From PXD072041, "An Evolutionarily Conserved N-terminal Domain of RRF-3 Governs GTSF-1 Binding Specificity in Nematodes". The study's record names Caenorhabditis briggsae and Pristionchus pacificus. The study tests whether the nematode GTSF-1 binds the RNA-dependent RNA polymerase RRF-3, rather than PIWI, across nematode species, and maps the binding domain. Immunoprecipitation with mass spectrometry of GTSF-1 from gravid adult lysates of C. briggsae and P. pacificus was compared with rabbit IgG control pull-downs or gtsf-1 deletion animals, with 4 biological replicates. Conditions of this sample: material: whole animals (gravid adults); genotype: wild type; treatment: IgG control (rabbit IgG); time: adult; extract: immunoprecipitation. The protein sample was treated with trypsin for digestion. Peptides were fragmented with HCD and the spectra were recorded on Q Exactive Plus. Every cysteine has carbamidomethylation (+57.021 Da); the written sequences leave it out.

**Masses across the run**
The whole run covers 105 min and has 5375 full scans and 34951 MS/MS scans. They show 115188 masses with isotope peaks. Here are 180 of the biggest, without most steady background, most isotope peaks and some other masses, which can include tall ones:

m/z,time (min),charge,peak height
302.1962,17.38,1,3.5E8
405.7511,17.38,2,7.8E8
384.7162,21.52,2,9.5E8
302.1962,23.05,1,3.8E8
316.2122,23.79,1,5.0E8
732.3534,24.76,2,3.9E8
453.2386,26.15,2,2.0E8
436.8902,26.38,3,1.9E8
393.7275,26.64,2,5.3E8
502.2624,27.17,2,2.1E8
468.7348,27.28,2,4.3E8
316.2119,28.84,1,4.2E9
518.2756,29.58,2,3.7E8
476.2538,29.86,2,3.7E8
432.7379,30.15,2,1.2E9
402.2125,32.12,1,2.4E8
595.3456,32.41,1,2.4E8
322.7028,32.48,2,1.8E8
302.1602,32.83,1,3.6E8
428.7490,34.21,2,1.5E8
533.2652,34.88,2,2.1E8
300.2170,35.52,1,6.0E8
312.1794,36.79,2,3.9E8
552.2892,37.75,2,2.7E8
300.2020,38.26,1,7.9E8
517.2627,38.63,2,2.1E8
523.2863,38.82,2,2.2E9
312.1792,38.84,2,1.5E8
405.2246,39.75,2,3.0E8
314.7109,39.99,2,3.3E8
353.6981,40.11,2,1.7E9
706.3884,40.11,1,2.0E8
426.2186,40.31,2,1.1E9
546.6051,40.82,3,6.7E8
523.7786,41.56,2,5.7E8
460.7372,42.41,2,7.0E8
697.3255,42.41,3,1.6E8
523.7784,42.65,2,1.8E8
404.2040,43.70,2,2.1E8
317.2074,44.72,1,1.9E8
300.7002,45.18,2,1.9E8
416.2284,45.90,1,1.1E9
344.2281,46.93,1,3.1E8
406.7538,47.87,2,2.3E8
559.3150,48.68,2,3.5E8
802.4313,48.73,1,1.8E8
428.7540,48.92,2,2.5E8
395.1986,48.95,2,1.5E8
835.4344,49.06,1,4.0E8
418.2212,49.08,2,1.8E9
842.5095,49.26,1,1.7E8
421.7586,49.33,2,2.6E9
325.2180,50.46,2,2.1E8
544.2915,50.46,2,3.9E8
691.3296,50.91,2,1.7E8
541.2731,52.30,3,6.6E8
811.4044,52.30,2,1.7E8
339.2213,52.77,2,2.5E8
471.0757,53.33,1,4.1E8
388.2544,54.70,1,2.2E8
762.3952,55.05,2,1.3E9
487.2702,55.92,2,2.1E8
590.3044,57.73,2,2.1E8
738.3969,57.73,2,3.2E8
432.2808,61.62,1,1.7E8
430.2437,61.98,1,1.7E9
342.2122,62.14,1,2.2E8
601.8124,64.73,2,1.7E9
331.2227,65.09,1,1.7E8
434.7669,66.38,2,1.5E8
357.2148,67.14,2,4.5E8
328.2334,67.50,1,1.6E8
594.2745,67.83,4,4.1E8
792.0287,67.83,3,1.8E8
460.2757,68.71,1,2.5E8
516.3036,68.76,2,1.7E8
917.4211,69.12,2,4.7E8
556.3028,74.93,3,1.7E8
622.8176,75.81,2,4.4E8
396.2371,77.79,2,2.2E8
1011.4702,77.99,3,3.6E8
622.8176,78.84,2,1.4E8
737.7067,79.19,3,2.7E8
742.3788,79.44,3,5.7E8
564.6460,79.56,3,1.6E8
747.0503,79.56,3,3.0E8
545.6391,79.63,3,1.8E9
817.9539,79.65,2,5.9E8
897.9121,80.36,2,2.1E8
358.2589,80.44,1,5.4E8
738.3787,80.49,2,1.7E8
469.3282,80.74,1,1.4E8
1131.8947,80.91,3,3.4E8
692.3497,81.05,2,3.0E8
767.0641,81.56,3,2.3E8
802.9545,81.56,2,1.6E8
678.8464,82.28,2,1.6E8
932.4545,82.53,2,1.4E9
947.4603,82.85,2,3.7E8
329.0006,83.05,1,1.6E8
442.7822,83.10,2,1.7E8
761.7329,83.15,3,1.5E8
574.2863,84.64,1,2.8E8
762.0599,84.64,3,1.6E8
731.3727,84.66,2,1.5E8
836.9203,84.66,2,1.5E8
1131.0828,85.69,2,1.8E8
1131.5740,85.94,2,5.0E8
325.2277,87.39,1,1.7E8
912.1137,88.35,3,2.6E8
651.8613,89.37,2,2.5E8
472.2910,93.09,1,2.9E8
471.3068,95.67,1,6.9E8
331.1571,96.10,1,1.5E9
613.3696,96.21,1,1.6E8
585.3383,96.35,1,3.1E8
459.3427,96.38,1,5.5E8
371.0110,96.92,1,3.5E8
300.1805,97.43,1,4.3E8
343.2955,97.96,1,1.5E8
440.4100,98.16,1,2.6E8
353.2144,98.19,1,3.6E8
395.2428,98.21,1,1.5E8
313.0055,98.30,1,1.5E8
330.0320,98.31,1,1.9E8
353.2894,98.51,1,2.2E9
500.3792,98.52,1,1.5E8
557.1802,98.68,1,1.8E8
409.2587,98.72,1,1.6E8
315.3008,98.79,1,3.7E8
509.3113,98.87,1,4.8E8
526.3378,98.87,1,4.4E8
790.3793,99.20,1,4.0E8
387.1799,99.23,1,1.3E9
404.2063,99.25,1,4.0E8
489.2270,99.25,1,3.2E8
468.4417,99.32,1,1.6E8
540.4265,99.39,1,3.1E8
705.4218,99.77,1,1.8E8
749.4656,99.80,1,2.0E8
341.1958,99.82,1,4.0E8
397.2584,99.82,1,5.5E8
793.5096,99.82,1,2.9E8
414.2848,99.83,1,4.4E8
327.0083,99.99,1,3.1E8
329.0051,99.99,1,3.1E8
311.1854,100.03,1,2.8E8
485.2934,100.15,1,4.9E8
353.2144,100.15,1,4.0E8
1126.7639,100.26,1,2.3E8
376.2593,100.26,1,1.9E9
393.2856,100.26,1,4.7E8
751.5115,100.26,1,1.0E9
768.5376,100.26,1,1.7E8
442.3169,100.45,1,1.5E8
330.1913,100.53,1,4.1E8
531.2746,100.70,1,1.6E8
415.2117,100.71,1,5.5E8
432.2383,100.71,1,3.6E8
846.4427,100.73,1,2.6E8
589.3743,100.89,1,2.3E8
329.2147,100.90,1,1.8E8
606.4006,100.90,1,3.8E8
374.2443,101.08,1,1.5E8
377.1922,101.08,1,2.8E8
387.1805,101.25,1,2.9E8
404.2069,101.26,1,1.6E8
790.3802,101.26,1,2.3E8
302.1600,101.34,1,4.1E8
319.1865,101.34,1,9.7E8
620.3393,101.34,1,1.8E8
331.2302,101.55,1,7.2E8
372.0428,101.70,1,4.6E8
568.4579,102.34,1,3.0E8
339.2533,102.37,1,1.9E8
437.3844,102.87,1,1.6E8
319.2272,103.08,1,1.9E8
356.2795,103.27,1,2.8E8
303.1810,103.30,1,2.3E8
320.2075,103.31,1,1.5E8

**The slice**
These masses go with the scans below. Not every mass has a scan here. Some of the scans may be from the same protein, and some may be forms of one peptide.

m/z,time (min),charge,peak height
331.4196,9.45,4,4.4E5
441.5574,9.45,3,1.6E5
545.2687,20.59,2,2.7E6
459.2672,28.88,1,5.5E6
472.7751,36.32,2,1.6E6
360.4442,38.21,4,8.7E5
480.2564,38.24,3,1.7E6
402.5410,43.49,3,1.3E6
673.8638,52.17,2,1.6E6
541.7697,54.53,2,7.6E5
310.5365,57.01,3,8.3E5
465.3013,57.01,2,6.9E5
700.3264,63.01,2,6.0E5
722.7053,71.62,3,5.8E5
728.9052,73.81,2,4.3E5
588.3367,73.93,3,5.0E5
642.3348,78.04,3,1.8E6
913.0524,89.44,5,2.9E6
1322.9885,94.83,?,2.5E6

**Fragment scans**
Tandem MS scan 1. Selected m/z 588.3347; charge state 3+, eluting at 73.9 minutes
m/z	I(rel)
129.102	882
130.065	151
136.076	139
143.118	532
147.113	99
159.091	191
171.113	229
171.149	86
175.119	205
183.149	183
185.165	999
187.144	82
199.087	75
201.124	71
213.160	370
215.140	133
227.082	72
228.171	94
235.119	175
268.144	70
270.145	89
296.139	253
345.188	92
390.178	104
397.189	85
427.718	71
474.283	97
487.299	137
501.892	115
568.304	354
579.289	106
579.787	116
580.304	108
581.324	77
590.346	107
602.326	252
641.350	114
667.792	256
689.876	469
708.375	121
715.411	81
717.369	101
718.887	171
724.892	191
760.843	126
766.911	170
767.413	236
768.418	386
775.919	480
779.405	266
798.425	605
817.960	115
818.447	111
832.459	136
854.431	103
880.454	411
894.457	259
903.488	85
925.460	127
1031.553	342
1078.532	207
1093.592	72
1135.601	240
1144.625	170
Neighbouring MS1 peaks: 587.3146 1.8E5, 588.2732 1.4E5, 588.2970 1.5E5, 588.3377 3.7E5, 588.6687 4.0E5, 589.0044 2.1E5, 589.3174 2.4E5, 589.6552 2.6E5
Likeliest peptide: VIATPHLGASTIDAQLR
How sure: 99%
Protein: D-3-phosphoglycerate dehydrogenase (WBGene00092630, A0A2A6CV21, Pristionchus pacificus)
Assigned peaks: {"y1 +R": 175.119, "y4 +AQL": 487.299, "y5 +D": 602.326, "y6 +I": 715.411, "y8 +ST": 903.488, "y10 +GA": 1031.553, "y11 +L": 1144.625, "y12²⁺ +H": 641.350, "y13²⁺ +P": 689.876, "y15²⁺ +AT": 775.919, "y16²⁺ +I": 832.459, "b2 +VI": 213.160, "y15-H2O²⁺": 766.911, "a2": 185.165, "internal ATP": 270.145, "y15-H2O²⁺ M+1": 767.413}

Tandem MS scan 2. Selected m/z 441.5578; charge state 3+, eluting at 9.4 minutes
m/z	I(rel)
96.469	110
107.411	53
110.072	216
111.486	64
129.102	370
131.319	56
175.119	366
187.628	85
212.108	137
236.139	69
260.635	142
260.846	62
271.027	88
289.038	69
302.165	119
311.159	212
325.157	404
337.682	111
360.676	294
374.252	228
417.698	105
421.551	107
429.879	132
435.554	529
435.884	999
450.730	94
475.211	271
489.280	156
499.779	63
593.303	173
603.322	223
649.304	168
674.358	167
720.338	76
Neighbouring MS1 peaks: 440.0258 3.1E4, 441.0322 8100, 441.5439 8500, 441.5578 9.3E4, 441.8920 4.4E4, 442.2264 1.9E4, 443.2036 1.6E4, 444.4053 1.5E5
Likeliest peptide: HREPEANDAKR
How sure: 99%
Protein: Clu-1 (WBGene00090492, A0A2A6BQ33, Pristionchus pacificus)
Assigned peaks: {"y1 +R": 175.119, "y3 +AK": 374.252, "y3²⁺": 187.628, "y4 +D": 489.280, "y5 +N": 603.322, "y5²⁺": 302.165, "y6 +A": 674.358, "y6²⁺": 337.682, "y8²⁺ +PE": 450.730, "y10²⁺ +RE": 593.303, "b3²⁺ +HRE": 212.108, "b4²⁺ +P": 260.635, "b5 +E": 649.304, "b5²⁺": 325.157, "b6 +A": 720.338, "b6²⁺": 360.676, "b7²⁺ +N": 417.698, "b8²⁺ +D": 475.211, "y4-H2O²⁺": 236.139, "prec-H2O³⁺": 435.554, "prec-NH3³⁺": 435.884, "imm(H)": 110.072}

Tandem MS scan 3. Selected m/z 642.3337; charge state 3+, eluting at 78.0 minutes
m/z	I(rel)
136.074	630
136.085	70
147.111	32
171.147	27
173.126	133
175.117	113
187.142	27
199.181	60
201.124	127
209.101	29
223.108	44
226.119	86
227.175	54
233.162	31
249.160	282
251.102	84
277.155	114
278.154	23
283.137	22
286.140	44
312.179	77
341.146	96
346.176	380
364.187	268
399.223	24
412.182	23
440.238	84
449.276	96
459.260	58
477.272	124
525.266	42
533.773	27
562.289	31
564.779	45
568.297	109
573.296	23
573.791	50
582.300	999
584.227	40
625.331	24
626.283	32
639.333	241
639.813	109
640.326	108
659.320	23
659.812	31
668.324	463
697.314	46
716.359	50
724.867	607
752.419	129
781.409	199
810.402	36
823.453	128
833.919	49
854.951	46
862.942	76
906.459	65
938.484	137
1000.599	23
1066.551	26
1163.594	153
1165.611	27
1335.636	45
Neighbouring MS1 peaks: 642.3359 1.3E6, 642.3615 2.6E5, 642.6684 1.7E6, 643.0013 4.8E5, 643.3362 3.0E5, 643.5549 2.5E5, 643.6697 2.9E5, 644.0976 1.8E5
Likeliest peptide: LSYILGDPQDALAQQHR
How sure: 99%
Protein: Clu-1 (WBGene00090492, A0A2A6BQ33, Pristionchus pacificus)
Assigned peaks: {"y1 +R": 175.117, "y2 +H": 312.179, "y3 +Q": 440.238, "y4 +Q": 568.297, "y5 +A": 639.333, "y6 +L": 752.419, "y7 +A": 823.453, "y8 +D": 938.484, "y9²⁺ +Q": 533.773, "y10 +P": 1163.594, "y10²⁺": 582.300, "y11²⁺ +D": 639.813, "y12 +G": 1335.636, "y12²⁺": 668.324, "y13²⁺ +L": 724.867, "y14²⁺ +I": 781.409, "y15²⁺ +Y": 862.942, "y16²⁺ +S": 906.459, "b2 +LS": 201.124, "b3 +Y": 364.187, "b4 +I": 477.272, "y9-NH3²⁺": 525.266, "y10-H2O²⁺": 573.296, "y10-NH3²⁺": 573.791, "y12-H2O²⁺": 659.320, "y12-NH3²⁺": 659.812, "y13-NH3²⁺": 716.359, "b3-H2O": 346.176, "b4-H2O": 459.260, "a2": 173.126, "a4": 449.276, "internal IL-CO": 199.181, "internal SY-CO": 223.108, "internal PQ": 226.119, "internal IL": 227.175, "internal YI-CO": 249.160, "internal SY": 251.102, "internal YI": 277.155, "internal LGD": 286.140, "internal DPQ": 341.146, "internal ILGD": 399.223, "internal PQDA": 412.182, "imm(Y)": 136.074}

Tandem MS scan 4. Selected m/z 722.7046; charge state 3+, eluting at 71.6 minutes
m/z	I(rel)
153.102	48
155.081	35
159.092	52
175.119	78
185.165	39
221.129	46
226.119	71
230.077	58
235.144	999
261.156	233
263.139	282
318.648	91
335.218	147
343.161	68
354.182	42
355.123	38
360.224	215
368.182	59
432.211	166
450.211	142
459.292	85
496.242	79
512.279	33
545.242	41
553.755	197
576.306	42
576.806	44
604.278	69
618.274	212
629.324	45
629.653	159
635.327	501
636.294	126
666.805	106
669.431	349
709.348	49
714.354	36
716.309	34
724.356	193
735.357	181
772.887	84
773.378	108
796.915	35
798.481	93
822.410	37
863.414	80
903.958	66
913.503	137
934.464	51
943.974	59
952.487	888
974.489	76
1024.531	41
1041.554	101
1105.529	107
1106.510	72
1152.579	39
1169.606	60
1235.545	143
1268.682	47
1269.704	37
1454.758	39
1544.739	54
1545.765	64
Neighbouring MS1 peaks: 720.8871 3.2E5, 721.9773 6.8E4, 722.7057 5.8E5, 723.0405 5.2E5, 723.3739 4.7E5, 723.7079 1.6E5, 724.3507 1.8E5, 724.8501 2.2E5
Likeliest peptide: YVPGASHWVQQDEPIVVNK
How sure: 99%
Protein: Ceeh-1 (WBGene00272071, A0A454XK06, Pristionchus pacificus)
Assigned peaks: {"y2 +NK": 261.156, "y3 +V": 360.224, "y4 +V": 459.292, "y6 +PI": 669.431, "y6²⁺": 335.218, "y7 +E": 798.481, "y8 +D": 913.503, "y9 +Q": 1041.554, "y10 +Q": 1169.606, "y11 +V": 1268.682, "y12 +W": 1454.758, "y17²⁺": 952.487, "y17³⁺": 635.327, "b2 +YV": 263.139, "y9-NH3": 1024.531, "y9-H2O²⁺": 512.279, "y10-NH3": 1152.579, "y10-H2O²⁺": 576.306, "y10-NH3²⁺": 576.806, "y17-NH3²⁺": 943.974, "a2": 235.144, "internal PG": 155.081, "internal PGA": 226.119, "internal PGASH": 450.211, "imm(W)": 159.092}

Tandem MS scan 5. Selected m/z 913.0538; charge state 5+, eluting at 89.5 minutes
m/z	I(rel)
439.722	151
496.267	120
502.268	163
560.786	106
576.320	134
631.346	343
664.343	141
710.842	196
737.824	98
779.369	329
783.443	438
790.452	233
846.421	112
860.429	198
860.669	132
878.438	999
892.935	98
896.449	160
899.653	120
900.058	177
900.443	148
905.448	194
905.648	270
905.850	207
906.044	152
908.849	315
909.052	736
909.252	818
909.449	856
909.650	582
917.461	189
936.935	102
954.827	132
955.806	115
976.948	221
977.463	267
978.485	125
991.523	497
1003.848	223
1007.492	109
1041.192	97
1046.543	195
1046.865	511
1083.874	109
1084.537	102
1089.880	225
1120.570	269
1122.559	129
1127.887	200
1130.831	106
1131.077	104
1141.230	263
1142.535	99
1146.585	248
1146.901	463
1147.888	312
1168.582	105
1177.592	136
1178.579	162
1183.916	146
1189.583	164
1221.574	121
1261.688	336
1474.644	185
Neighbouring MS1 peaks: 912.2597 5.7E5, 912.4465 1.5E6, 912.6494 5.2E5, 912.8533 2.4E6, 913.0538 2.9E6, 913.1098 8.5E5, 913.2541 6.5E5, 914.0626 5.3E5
Likeliest peptide: no reliable match

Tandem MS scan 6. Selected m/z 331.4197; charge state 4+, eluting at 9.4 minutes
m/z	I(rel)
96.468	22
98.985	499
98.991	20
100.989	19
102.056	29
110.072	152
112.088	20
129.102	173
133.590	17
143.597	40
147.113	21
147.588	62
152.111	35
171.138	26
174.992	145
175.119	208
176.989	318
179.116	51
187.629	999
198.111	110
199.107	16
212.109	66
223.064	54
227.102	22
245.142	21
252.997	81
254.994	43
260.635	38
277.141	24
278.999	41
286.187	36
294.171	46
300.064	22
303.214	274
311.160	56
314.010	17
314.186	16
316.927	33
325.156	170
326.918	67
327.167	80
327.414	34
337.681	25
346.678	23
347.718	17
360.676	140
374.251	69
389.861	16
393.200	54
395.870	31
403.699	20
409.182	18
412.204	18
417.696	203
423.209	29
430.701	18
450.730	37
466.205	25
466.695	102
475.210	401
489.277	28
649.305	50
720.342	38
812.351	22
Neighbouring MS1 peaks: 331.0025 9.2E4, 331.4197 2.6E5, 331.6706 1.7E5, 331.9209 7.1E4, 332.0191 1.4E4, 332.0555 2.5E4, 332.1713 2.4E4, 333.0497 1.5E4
Same neutral mass as scan 2, at another charge and at about the same time. Shared peaks include scan 2's b7²⁺, b8²⁺, y1, y3, y3²⁺, y4, y6²⁺ and y8²⁺.
Likeliest peptide: HREPEANDAKR
How sure: 99%
Protein: Clu-1 (WBGene00090492, A0A2A6BQ33, Pristionchus pacificus)
Assigned peaks: {"y1 +R": 175.119, "y2 +K": 303.214, "y2²⁺": 152.111, "y3 +A": 374.251, "y3²⁺": 187.629, "y4 +D": 489.277, "y4²⁺": 245.142, "y6²⁺ +AN": 337.681, "y8²⁺ +PE": 450.730, "y10³⁺ +RE": 395.870, "b2 +HR": 294.171, "b2²⁺": 147.588, "b3 +E": 423.209, "b3²⁺": 212.109, "b4²⁺ +P": 260.635, "b5 +E": 649.305, "b5²⁺": 325.156, "b6 +A": 720.342, "b6²⁺": 360.676, "b7²⁺ +N": 417.696, "b8²⁺ +D": 475.210, "y2-NH3": 286.187, "y2-NH3²⁺": 143.597, "y3-NH3²⁺": 179.116, "y7-H2O²⁺": 393.200, "b2-NH3": 277.141, "b7-NH3²⁺": 409.182, "b8-H2O²⁺": 466.205, "b8-NH3²⁺": 466.695, "prec-H2O⁴⁺": 326.918, "prec-NH3⁴⁺": 327.167, "internal EP-CO": 199.107, "internal EP": 227.102, "imm(E)": 102.056, "imm(H)": 110.072, "imm(R-NH3)": 112.088}

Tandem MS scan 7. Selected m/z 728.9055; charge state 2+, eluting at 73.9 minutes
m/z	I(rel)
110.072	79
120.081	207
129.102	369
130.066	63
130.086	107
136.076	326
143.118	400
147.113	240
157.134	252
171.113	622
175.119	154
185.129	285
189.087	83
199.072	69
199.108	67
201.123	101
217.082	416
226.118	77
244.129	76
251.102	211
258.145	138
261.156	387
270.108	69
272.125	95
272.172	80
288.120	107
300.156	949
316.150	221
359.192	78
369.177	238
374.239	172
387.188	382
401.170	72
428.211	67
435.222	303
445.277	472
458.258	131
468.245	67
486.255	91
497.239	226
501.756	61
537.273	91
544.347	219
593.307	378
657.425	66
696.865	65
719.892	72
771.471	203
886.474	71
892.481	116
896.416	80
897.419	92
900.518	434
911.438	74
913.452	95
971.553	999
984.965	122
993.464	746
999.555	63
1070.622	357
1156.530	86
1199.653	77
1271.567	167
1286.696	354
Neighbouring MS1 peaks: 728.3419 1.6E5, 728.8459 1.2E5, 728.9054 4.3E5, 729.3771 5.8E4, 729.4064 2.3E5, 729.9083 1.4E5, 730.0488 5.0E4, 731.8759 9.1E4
Likeliest peptide: VASEVAENIVALNK
How sure: 99%
Protein: D-3-phosphoglycerate dehydrogenase (WBGene00092630, A0A2A6CV21, Pristionchus pacificus)
Assigned peaks: {"y1 +K": 147.113, "y2 +N": 261.156, "y3 +L": 374.239, "y4 +A": 445.277, "y5 +V": 544.347, "y6 +I": 657.425, "y7 +N": 771.471, "y8 +E": 900.518, "y9 +A": 971.553, "y10 +V": 1070.622, "y11 +E": 1199.653, "y12 +S": 1286.696, "b2 +VA": 171.113, "b3 +S": 258.145, "b4 +E": 387.188, "b5 +V": 486.255, "b9": 913.452, "y1-H2O": 129.102, "y1-NH3": 130.086, "y2-NH3": 244.129, "b4-H2O": 369.177, "b5-H2O": 468.245, "a2": 143.118, "a4": 359.192, "a5": 458.258, "prec-H2O²⁺": 719.892, "internal AL-CO": 157.134, "internal AL": 185.129, "internal SE-CO": 189.087, "internal SE-H2O": 199.072, "internal SE": 217.082, "internal ASE-H2O": 270.108, "internal ASE": 288.120, "internal EVA": 300.156, "internal SEV": 316.150, "internal AENI": 428.211}

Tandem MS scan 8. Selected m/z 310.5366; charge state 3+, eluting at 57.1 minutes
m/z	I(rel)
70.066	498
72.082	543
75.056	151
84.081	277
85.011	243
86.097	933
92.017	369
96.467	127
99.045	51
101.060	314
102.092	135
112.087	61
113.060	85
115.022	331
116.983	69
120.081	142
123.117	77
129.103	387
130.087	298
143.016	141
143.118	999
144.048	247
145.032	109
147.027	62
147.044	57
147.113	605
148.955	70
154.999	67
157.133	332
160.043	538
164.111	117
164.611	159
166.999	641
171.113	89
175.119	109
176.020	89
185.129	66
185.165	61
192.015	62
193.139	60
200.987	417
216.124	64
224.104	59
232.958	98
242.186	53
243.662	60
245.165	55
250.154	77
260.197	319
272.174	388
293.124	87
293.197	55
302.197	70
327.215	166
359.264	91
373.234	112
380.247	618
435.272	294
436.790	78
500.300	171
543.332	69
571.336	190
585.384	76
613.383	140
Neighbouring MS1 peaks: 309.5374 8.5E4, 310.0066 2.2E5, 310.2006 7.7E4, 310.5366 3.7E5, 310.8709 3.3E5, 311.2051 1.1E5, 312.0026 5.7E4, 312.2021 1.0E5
Likeliest peptide: GIRPFVLK
How sure: 99%
Protein: Receptor expression-enhancing protein (WBGene00278347, A0A2A6CCT6, Pristionchus pacificus)
Assigned peaks: {"y1 +K": 147.113, "y2 +L": 260.197, "y3 +V": 359.264, "y5²⁺ +PF": 302.197, "y6²⁺ +R": 380.247, "y7²⁺ +I": 436.790, "b2 +GI": 171.113, "b3 +R": 327.215, "b3²⁺": 164.111, "b5 +PF": 571.336, "y1-H2O": 129.103, "y1-NH3": 130.087, "y2-H2O": 242.186, "a2": 143.118, "internal RPFV": 500.300, "imm(P)": 70.066, "imm(V)": 72.082, "imm(K-NH3)": 84.081, "imm(L/I)": 86.097, "imm(R-NH3)": 112.087, "imm(F)": 120.081}

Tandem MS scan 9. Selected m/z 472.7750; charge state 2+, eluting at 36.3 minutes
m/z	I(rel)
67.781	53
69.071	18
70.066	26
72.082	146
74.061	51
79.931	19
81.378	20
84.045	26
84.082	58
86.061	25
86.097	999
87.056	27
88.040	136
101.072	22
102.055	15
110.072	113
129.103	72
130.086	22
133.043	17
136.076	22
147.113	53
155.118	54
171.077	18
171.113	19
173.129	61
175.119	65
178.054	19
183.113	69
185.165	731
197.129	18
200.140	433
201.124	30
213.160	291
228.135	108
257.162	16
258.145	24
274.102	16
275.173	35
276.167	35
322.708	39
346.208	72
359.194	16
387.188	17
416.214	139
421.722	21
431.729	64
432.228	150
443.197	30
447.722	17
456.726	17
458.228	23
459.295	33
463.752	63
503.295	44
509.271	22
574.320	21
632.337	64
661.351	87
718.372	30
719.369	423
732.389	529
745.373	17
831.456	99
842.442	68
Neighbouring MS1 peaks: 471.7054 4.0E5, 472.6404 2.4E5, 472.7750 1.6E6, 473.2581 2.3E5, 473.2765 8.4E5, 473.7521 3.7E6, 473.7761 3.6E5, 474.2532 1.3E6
Likeliest peptide: IVASDIAQK
How sure: 99%
Protein: Innexin (WBGene00100695, A0A8R1U9D7, Pristionchus pacificus)
Assigned peaks: {"y1 +K": 147.113, "y2 +Q": 275.173, "y3 +A": 346.208, "y4 +I": 459.295, "y5 +D": 574.320, "y6 +S": 661.351, "y7 +A": 732.389, "y8 +V": 831.456, "b2 +IV": 213.160, "y1-H2O": 129.103, "y1-NH3": 130.086, "y2-H2O": 257.162, "y2-NH3": 258.145, "a2": 185.165, "internal VA": 171.113, "internal ASD": 274.102, "internal ASDI": 387.188, "imm(V)": 72.082, "imm(Q-NH3)": 84.045, "imm(K-NH3)": 84.082, "imm(L/I)": 86.097, "imm(D)": 88.040, "imm(Q)": 101.072}

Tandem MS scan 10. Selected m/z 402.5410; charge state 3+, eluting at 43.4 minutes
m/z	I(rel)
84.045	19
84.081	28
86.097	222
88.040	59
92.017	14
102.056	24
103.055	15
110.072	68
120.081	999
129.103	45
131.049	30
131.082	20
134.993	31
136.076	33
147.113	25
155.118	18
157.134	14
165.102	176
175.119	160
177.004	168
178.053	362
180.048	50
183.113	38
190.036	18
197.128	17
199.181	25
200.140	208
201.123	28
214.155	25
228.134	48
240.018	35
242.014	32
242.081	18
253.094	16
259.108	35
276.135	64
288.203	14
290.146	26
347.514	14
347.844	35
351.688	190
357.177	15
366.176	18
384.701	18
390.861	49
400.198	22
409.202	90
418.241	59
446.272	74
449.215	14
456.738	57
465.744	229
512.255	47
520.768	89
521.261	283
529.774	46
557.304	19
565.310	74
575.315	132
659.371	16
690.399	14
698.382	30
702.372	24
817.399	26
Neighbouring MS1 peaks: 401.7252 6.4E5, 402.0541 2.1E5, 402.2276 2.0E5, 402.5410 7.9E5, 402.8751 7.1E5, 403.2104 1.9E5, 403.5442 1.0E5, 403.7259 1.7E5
Likeliest peptide: FQIDHFKDR
How sure: 95%
Protein: Ceeh-1 (WBGene00272071, A0A454XK06, Pristionchus pacificus)
Assigned peaks: {"y1 +R": 175.119, "y2 +D": 290.146, "y3 +K": 418.241, "y4 +F": 565.310, "y5 +H": 702.372, "y5²⁺": 351.688, "y6 +D": 817.399, "y6²⁺": 409.202, "y7²⁺ +I": 465.744, "y8²⁺ +Q": 529.774, "b2 +FQ": 276.135, "y6-H2O²⁺": 400.198, "y7-H2O²⁺": 456.738, "y8-H2O²⁺": 520.768, "y8-NH3²⁺": 521.261, "b2-NH3": 259.108, "internal DH": 253.094, "internal QID": 357.177, "internal IDH": 366.176, "imm(Q-NH3)": 84.045, "imm(K-NH3)": 84.081, "imm(L/I)": 86.097, "imm(D)": 88.040, "imm(H)": 110.072, "imm(F)": 120.081}

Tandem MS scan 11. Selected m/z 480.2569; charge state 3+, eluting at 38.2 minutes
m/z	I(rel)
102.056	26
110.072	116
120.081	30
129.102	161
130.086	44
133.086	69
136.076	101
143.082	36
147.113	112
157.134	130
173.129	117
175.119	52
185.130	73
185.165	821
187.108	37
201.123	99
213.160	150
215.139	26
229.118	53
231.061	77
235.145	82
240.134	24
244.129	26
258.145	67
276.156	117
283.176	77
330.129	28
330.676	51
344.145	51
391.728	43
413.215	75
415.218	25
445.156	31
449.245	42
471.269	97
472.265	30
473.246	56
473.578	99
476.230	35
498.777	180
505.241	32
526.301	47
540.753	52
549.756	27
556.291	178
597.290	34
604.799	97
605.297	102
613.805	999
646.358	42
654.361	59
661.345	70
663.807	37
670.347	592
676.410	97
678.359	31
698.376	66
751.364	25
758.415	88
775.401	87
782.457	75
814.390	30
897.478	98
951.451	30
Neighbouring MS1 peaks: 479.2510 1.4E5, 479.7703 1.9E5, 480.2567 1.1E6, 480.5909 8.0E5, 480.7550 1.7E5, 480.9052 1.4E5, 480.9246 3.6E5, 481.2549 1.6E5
Likeliest peptide: VIDDVDKQLHEK
How sure: 99%
Protein: Receptor expression-enhancing protein (WBGene00278347, A0A2A6CCT6, Pristionchus pacificus)
Assigned peaks: {"y1 +K": 147.113, "y2 +E": 276.156, "y3 +H": 413.215, "y4 +L": 526.301, "y5 +Q": 654.361, "y6 +K": 782.457, "y6²⁺": 391.728, "y7 +D": 897.478, "y7²⁺": 449.245, "y8²⁺ +V": 498.777, "y9²⁺ +D": 556.291, "y10²⁺ +D": 613.805, "y11²⁺ +I": 670.347, "b2 +VI": 213.160, "y1-H2O": 129.102, "y1-NH3": 130.086, "y2-H2O": 258.145, "y10-H2O²⁺": 604.799, "y10-NH3²⁺": 605.297, "y11-H2O²⁺": 661.345, "a2": 185.165, "internal ID-CO": 201.123, "internal ID": 229.118, "internal DD": 231.061, "internal DK": 244.129, "internal DDV": 330.129, "internal IDD": 344.145, "internal DDVD": 445.156, "imm(E)": 102.056, "imm(H)": 110.072}

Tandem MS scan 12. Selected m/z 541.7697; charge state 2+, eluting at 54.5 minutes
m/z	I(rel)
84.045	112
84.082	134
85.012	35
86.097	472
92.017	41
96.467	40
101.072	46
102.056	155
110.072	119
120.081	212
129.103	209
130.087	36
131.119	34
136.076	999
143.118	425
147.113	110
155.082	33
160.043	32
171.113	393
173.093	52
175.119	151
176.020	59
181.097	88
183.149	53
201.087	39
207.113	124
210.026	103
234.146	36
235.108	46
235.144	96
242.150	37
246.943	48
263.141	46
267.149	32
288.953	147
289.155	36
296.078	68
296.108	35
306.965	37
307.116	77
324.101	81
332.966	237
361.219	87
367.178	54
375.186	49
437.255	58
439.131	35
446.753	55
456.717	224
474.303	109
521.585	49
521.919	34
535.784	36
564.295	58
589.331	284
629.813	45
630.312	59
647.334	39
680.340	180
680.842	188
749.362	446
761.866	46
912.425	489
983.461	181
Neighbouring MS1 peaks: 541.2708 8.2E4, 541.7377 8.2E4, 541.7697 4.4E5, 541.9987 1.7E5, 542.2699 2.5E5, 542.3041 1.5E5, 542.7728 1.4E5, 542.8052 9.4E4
Likeliest peptide: VAYCDLSVR
How sure: 99%
Protein: Innexin (WBGene00100695, A0A8R1U9D7, Pristionchus pacificus)
Assigned peaks: {"y1 +R": 175.119, "y3 +SV": 361.219, "y4 +L": 474.303, "y5 +D": 589.331, "y6 +C": 749.362, "y6²⁺": 375.186, "y7 +Y": 912.425, "y7²⁺": 456.717, "y8 +A": 983.461, "b2 +VA": 171.113, "a2": 143.118, "internal AY-CO": 207.113, "internal AY": 235.108, "internal YC-CO": 296.108, "internal YC": 324.101, "internal YCD": 439.131, "imm(L/I)": 86.097, "imm(Y)": 136.076}

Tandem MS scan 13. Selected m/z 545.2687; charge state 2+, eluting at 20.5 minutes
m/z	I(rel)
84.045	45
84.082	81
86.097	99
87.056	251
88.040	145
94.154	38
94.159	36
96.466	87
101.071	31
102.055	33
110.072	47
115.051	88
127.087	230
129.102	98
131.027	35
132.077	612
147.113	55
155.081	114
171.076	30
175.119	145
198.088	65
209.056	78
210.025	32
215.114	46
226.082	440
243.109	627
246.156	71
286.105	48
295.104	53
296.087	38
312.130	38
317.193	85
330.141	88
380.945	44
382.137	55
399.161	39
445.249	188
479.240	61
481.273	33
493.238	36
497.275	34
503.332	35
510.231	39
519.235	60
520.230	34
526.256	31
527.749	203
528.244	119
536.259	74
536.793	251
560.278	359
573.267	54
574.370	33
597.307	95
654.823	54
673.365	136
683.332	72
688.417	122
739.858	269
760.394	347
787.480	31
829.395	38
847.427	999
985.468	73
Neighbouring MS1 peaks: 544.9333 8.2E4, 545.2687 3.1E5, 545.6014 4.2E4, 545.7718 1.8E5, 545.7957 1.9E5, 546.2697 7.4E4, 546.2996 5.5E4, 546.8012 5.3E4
Likeliest peptide: NQSSIDQAAR
How sure: 99%
Protein: Receptor expression-enhancing protein (WBGene00278347, A0A2A6CCT6, Pristionchus pacificus)
Assigned peaks: {"y1 +R": 175.119, "y2 +A": 246.156, "y3 +A": 317.193, "y4 +Q": 445.249, "y5 +D": 560.278, "y6 +I": 673.365, "y7 +S": 760.394, "y8 +S": 847.427, "b2 +NQ": 243.109, "b3 +S": 330.141, "y9-H2O²⁺": 479.240, "b2-NH3": 226.082, "b3-H2O": 312.130, "b4-H2O": 399.161, "a1": 87.056, "a2": 215.114, "prec-H2O²⁺": 536.259, "imm(Q-NH3)": 84.045, "imm(L/I)": 86.097, "imm(D)": 88.040, "imm(Q)": 101.071}

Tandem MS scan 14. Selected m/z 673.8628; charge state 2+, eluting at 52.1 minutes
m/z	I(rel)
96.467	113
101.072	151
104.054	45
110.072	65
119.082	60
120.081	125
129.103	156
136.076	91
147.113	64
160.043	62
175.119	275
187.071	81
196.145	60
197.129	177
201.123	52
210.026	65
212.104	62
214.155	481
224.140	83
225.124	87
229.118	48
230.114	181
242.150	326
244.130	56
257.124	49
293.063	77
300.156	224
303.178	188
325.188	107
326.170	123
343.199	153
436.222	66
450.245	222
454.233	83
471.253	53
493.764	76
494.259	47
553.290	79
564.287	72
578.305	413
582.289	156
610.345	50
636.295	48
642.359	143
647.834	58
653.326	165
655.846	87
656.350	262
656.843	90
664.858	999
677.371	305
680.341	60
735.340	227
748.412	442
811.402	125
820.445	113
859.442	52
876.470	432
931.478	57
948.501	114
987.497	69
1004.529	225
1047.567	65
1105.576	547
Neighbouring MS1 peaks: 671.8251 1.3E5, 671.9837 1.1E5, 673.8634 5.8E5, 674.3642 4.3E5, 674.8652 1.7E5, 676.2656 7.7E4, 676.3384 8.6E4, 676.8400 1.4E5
Likeliest peptide: QLTQQAVQFQR
How sure: 99%
Protein: Clu-1 (WBGene00090492, A0A2A6BQ33, Pristionchus pacificus)
Assigned peaks: {"y1 +R": 175.119, "y2 +Q": 303.178, "y3 +F": 450.245, "y4 +Q": 578.305, "y5 +V": 677.371, "y6 +A": 748.412, "y7 +Q": 876.470, "y8 +Q": 1004.529, "y9 +T": 1105.576, "y9²⁺": 553.290, "b2 +QL": 242.150, "b3 +T": 343.199, "b4 +Q": 471.253, "y7-NH3": 859.442, "y8-NH3": 987.497, "y8-NH3²⁺": 494.259, "b2-H2O": 224.140, "b2-NH3": 225.124, "b3-H2O": 325.188, "b3-NH3": 326.170, "b4-NH3": 454.233, "b5-NH3": 582.289, "b6-NH3": 653.326, "a1": 101.072, "a2": 214.155, "prec-H2O²⁺": 664.858, "internal TQ-H2O": 212.104, "internal TQ": 230.114, "internal QQ": 257.124, "imm(F)": 120.081}

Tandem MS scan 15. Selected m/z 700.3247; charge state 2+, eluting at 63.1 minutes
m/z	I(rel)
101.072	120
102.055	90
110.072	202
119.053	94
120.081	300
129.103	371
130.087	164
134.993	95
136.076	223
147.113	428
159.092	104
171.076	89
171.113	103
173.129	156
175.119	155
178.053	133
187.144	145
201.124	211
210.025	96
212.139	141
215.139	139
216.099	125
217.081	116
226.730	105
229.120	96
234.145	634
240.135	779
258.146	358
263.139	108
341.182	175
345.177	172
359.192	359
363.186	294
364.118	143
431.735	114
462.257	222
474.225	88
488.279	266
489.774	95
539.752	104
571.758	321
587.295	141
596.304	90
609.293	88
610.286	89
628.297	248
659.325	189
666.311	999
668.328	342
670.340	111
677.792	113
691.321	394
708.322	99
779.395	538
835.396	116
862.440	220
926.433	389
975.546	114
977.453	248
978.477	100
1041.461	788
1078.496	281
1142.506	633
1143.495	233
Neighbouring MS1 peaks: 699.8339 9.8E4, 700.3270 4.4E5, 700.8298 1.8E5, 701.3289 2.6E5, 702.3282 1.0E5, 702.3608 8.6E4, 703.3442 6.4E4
Likeliest peptide: GSLTDM(ox)LGM(ox)VESK
How sure: 99%
Protein: Receptor expression-enhancing protein (WBGene00278347, A0A2A6CCT6, Pristionchus pacificus)
Assigned peaks: {"y1 +K": 147.113, "y2 +S": 234.145, "y3 +E": 363.186, "y4 +V": 462.257, "y5 +M(ox)": 609.293, "y6 +G": 666.311, "y7 +L": 779.395, "y8 +M(ox)": 926.433, "y9 +D": 1041.461, "y10 +T": 1142.506, "y10²⁺": 571.758, "y11²⁺ +L": 628.297, "b3 +GSL": 258.146, "b4 +T": 359.192, "b5 +D": 474.225, "y1-H2O": 129.103, "y1-NH3": 130.087, "y3-H2O": 345.177, "y8-CH4SO": 862.440, "y11-CH4SO²⁺": 596.304, "b3-H2O": 240.135, "b4-H2O": 341.182, "b7-CH4SO": 670.340, "prec-CH4SO²⁺": 668.328, "prec-H2O²⁺": 691.321, "internal LG": 171.113, "internal SL-CO": 173.129, "internal LT-CO": 187.144, "internal SL": 201.124, "internal LT": 215.139, "internal TD": 217.081, "internal VE": 229.120, "internal TDM(ox)": 364.118, "imm(E)": 102.055}

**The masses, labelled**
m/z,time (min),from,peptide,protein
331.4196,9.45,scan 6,HREPEANDAKR,Clu-1 (A0A2A6BQ33)
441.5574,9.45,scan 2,HREPEANDAKR,Clu-1 (A0A2A6BQ33)
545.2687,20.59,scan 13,NQSSIDQAAR,Receptor expression-enhancing protein (A0A2A6CCT6)
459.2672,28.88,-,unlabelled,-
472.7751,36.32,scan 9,IVASDIAQK,Innexin (A0A8R1U9D7)
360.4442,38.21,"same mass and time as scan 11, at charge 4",VIDDVDKQLHEK,Receptor expression-enhancing protein (A0A2A6CCT6)
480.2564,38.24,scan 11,VIDDVDKQLHEK,Receptor expression-enhancing protein (A0A2A6CCT6)
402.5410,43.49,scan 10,FQIDHFKDR,Ceeh-1 (A0A454XK06)
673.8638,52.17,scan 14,QLTQQAVQFQR,Clu-1 (A0A2A6BQ33)
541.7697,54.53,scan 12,VAYCDLSVR,Innexin (A0A8R1U9D7)
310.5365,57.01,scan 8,GIRPFVLK,Receptor expression-enhancing protein (A0A2A6CCT6)
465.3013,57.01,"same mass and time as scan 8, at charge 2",GIRPFVLK,Receptor expression-enhancing protein (A0A2A6CCT6)
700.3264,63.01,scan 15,GSLTDM(ox)LGM(ox)VESK,Receptor expression-enhancing protein (A0A2A6CCT6)
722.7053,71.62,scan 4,YVPGASHWVQQDEPIVVNK,Ceeh-1 (A0A454XK06)
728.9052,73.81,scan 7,VASEVAENIVALNK,D-3-phosphoglycerate dehydrogenase (A0A2A6CV21)
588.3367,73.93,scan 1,VIATPHLGASTIDAQLR,D-3-phosphoglycerate dehydrogenase (A0A2A6CV21)
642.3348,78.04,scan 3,LSYILGDPQDALAQQHR,Clu-1 (A0A2A6BQ33)
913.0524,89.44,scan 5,unlabelled,-
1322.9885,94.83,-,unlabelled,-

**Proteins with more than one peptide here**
- Scans 1 and 7: 2 peptides of D-3-phosphoglycerate dehydrogenase (WBGene00092630, A0A2A6CV21, Pristionchus pacificus). These scans cover residues 258-288 of its 302 residues.
- Scans 2, 3, 6 and 14: 3 peptides of Clu-1 (WBGene00090492, A0A2A6BQ33, Pristionchus pacificus). These scans cover residues 921-931, 980-996 and 1147-1157 of its 1239 residues.
- Scans 4 and 10: 2 peptides of Ceeh-1 (WBGene00272071, A0A454XK06, Pristionchus pacificus). These scans cover residues 95-103 and 314-332 of its 343 residues.
- Scans 8, 11, 13 and 15: 4 peptides of Receptor expression-enhancing protein (WBGene00278347, A0A2A6CCT6, Pristionchus pacificus). These scans cover residues 10-34 and 144-161 of its 179 residues.
- Scans 9 and 12: 2 peptides of Innexin (WBGene00100695, A0A8R1U9D7, Pristionchus pacificus). These scans cover residues 232-240 and 339-347 of its 362 residues.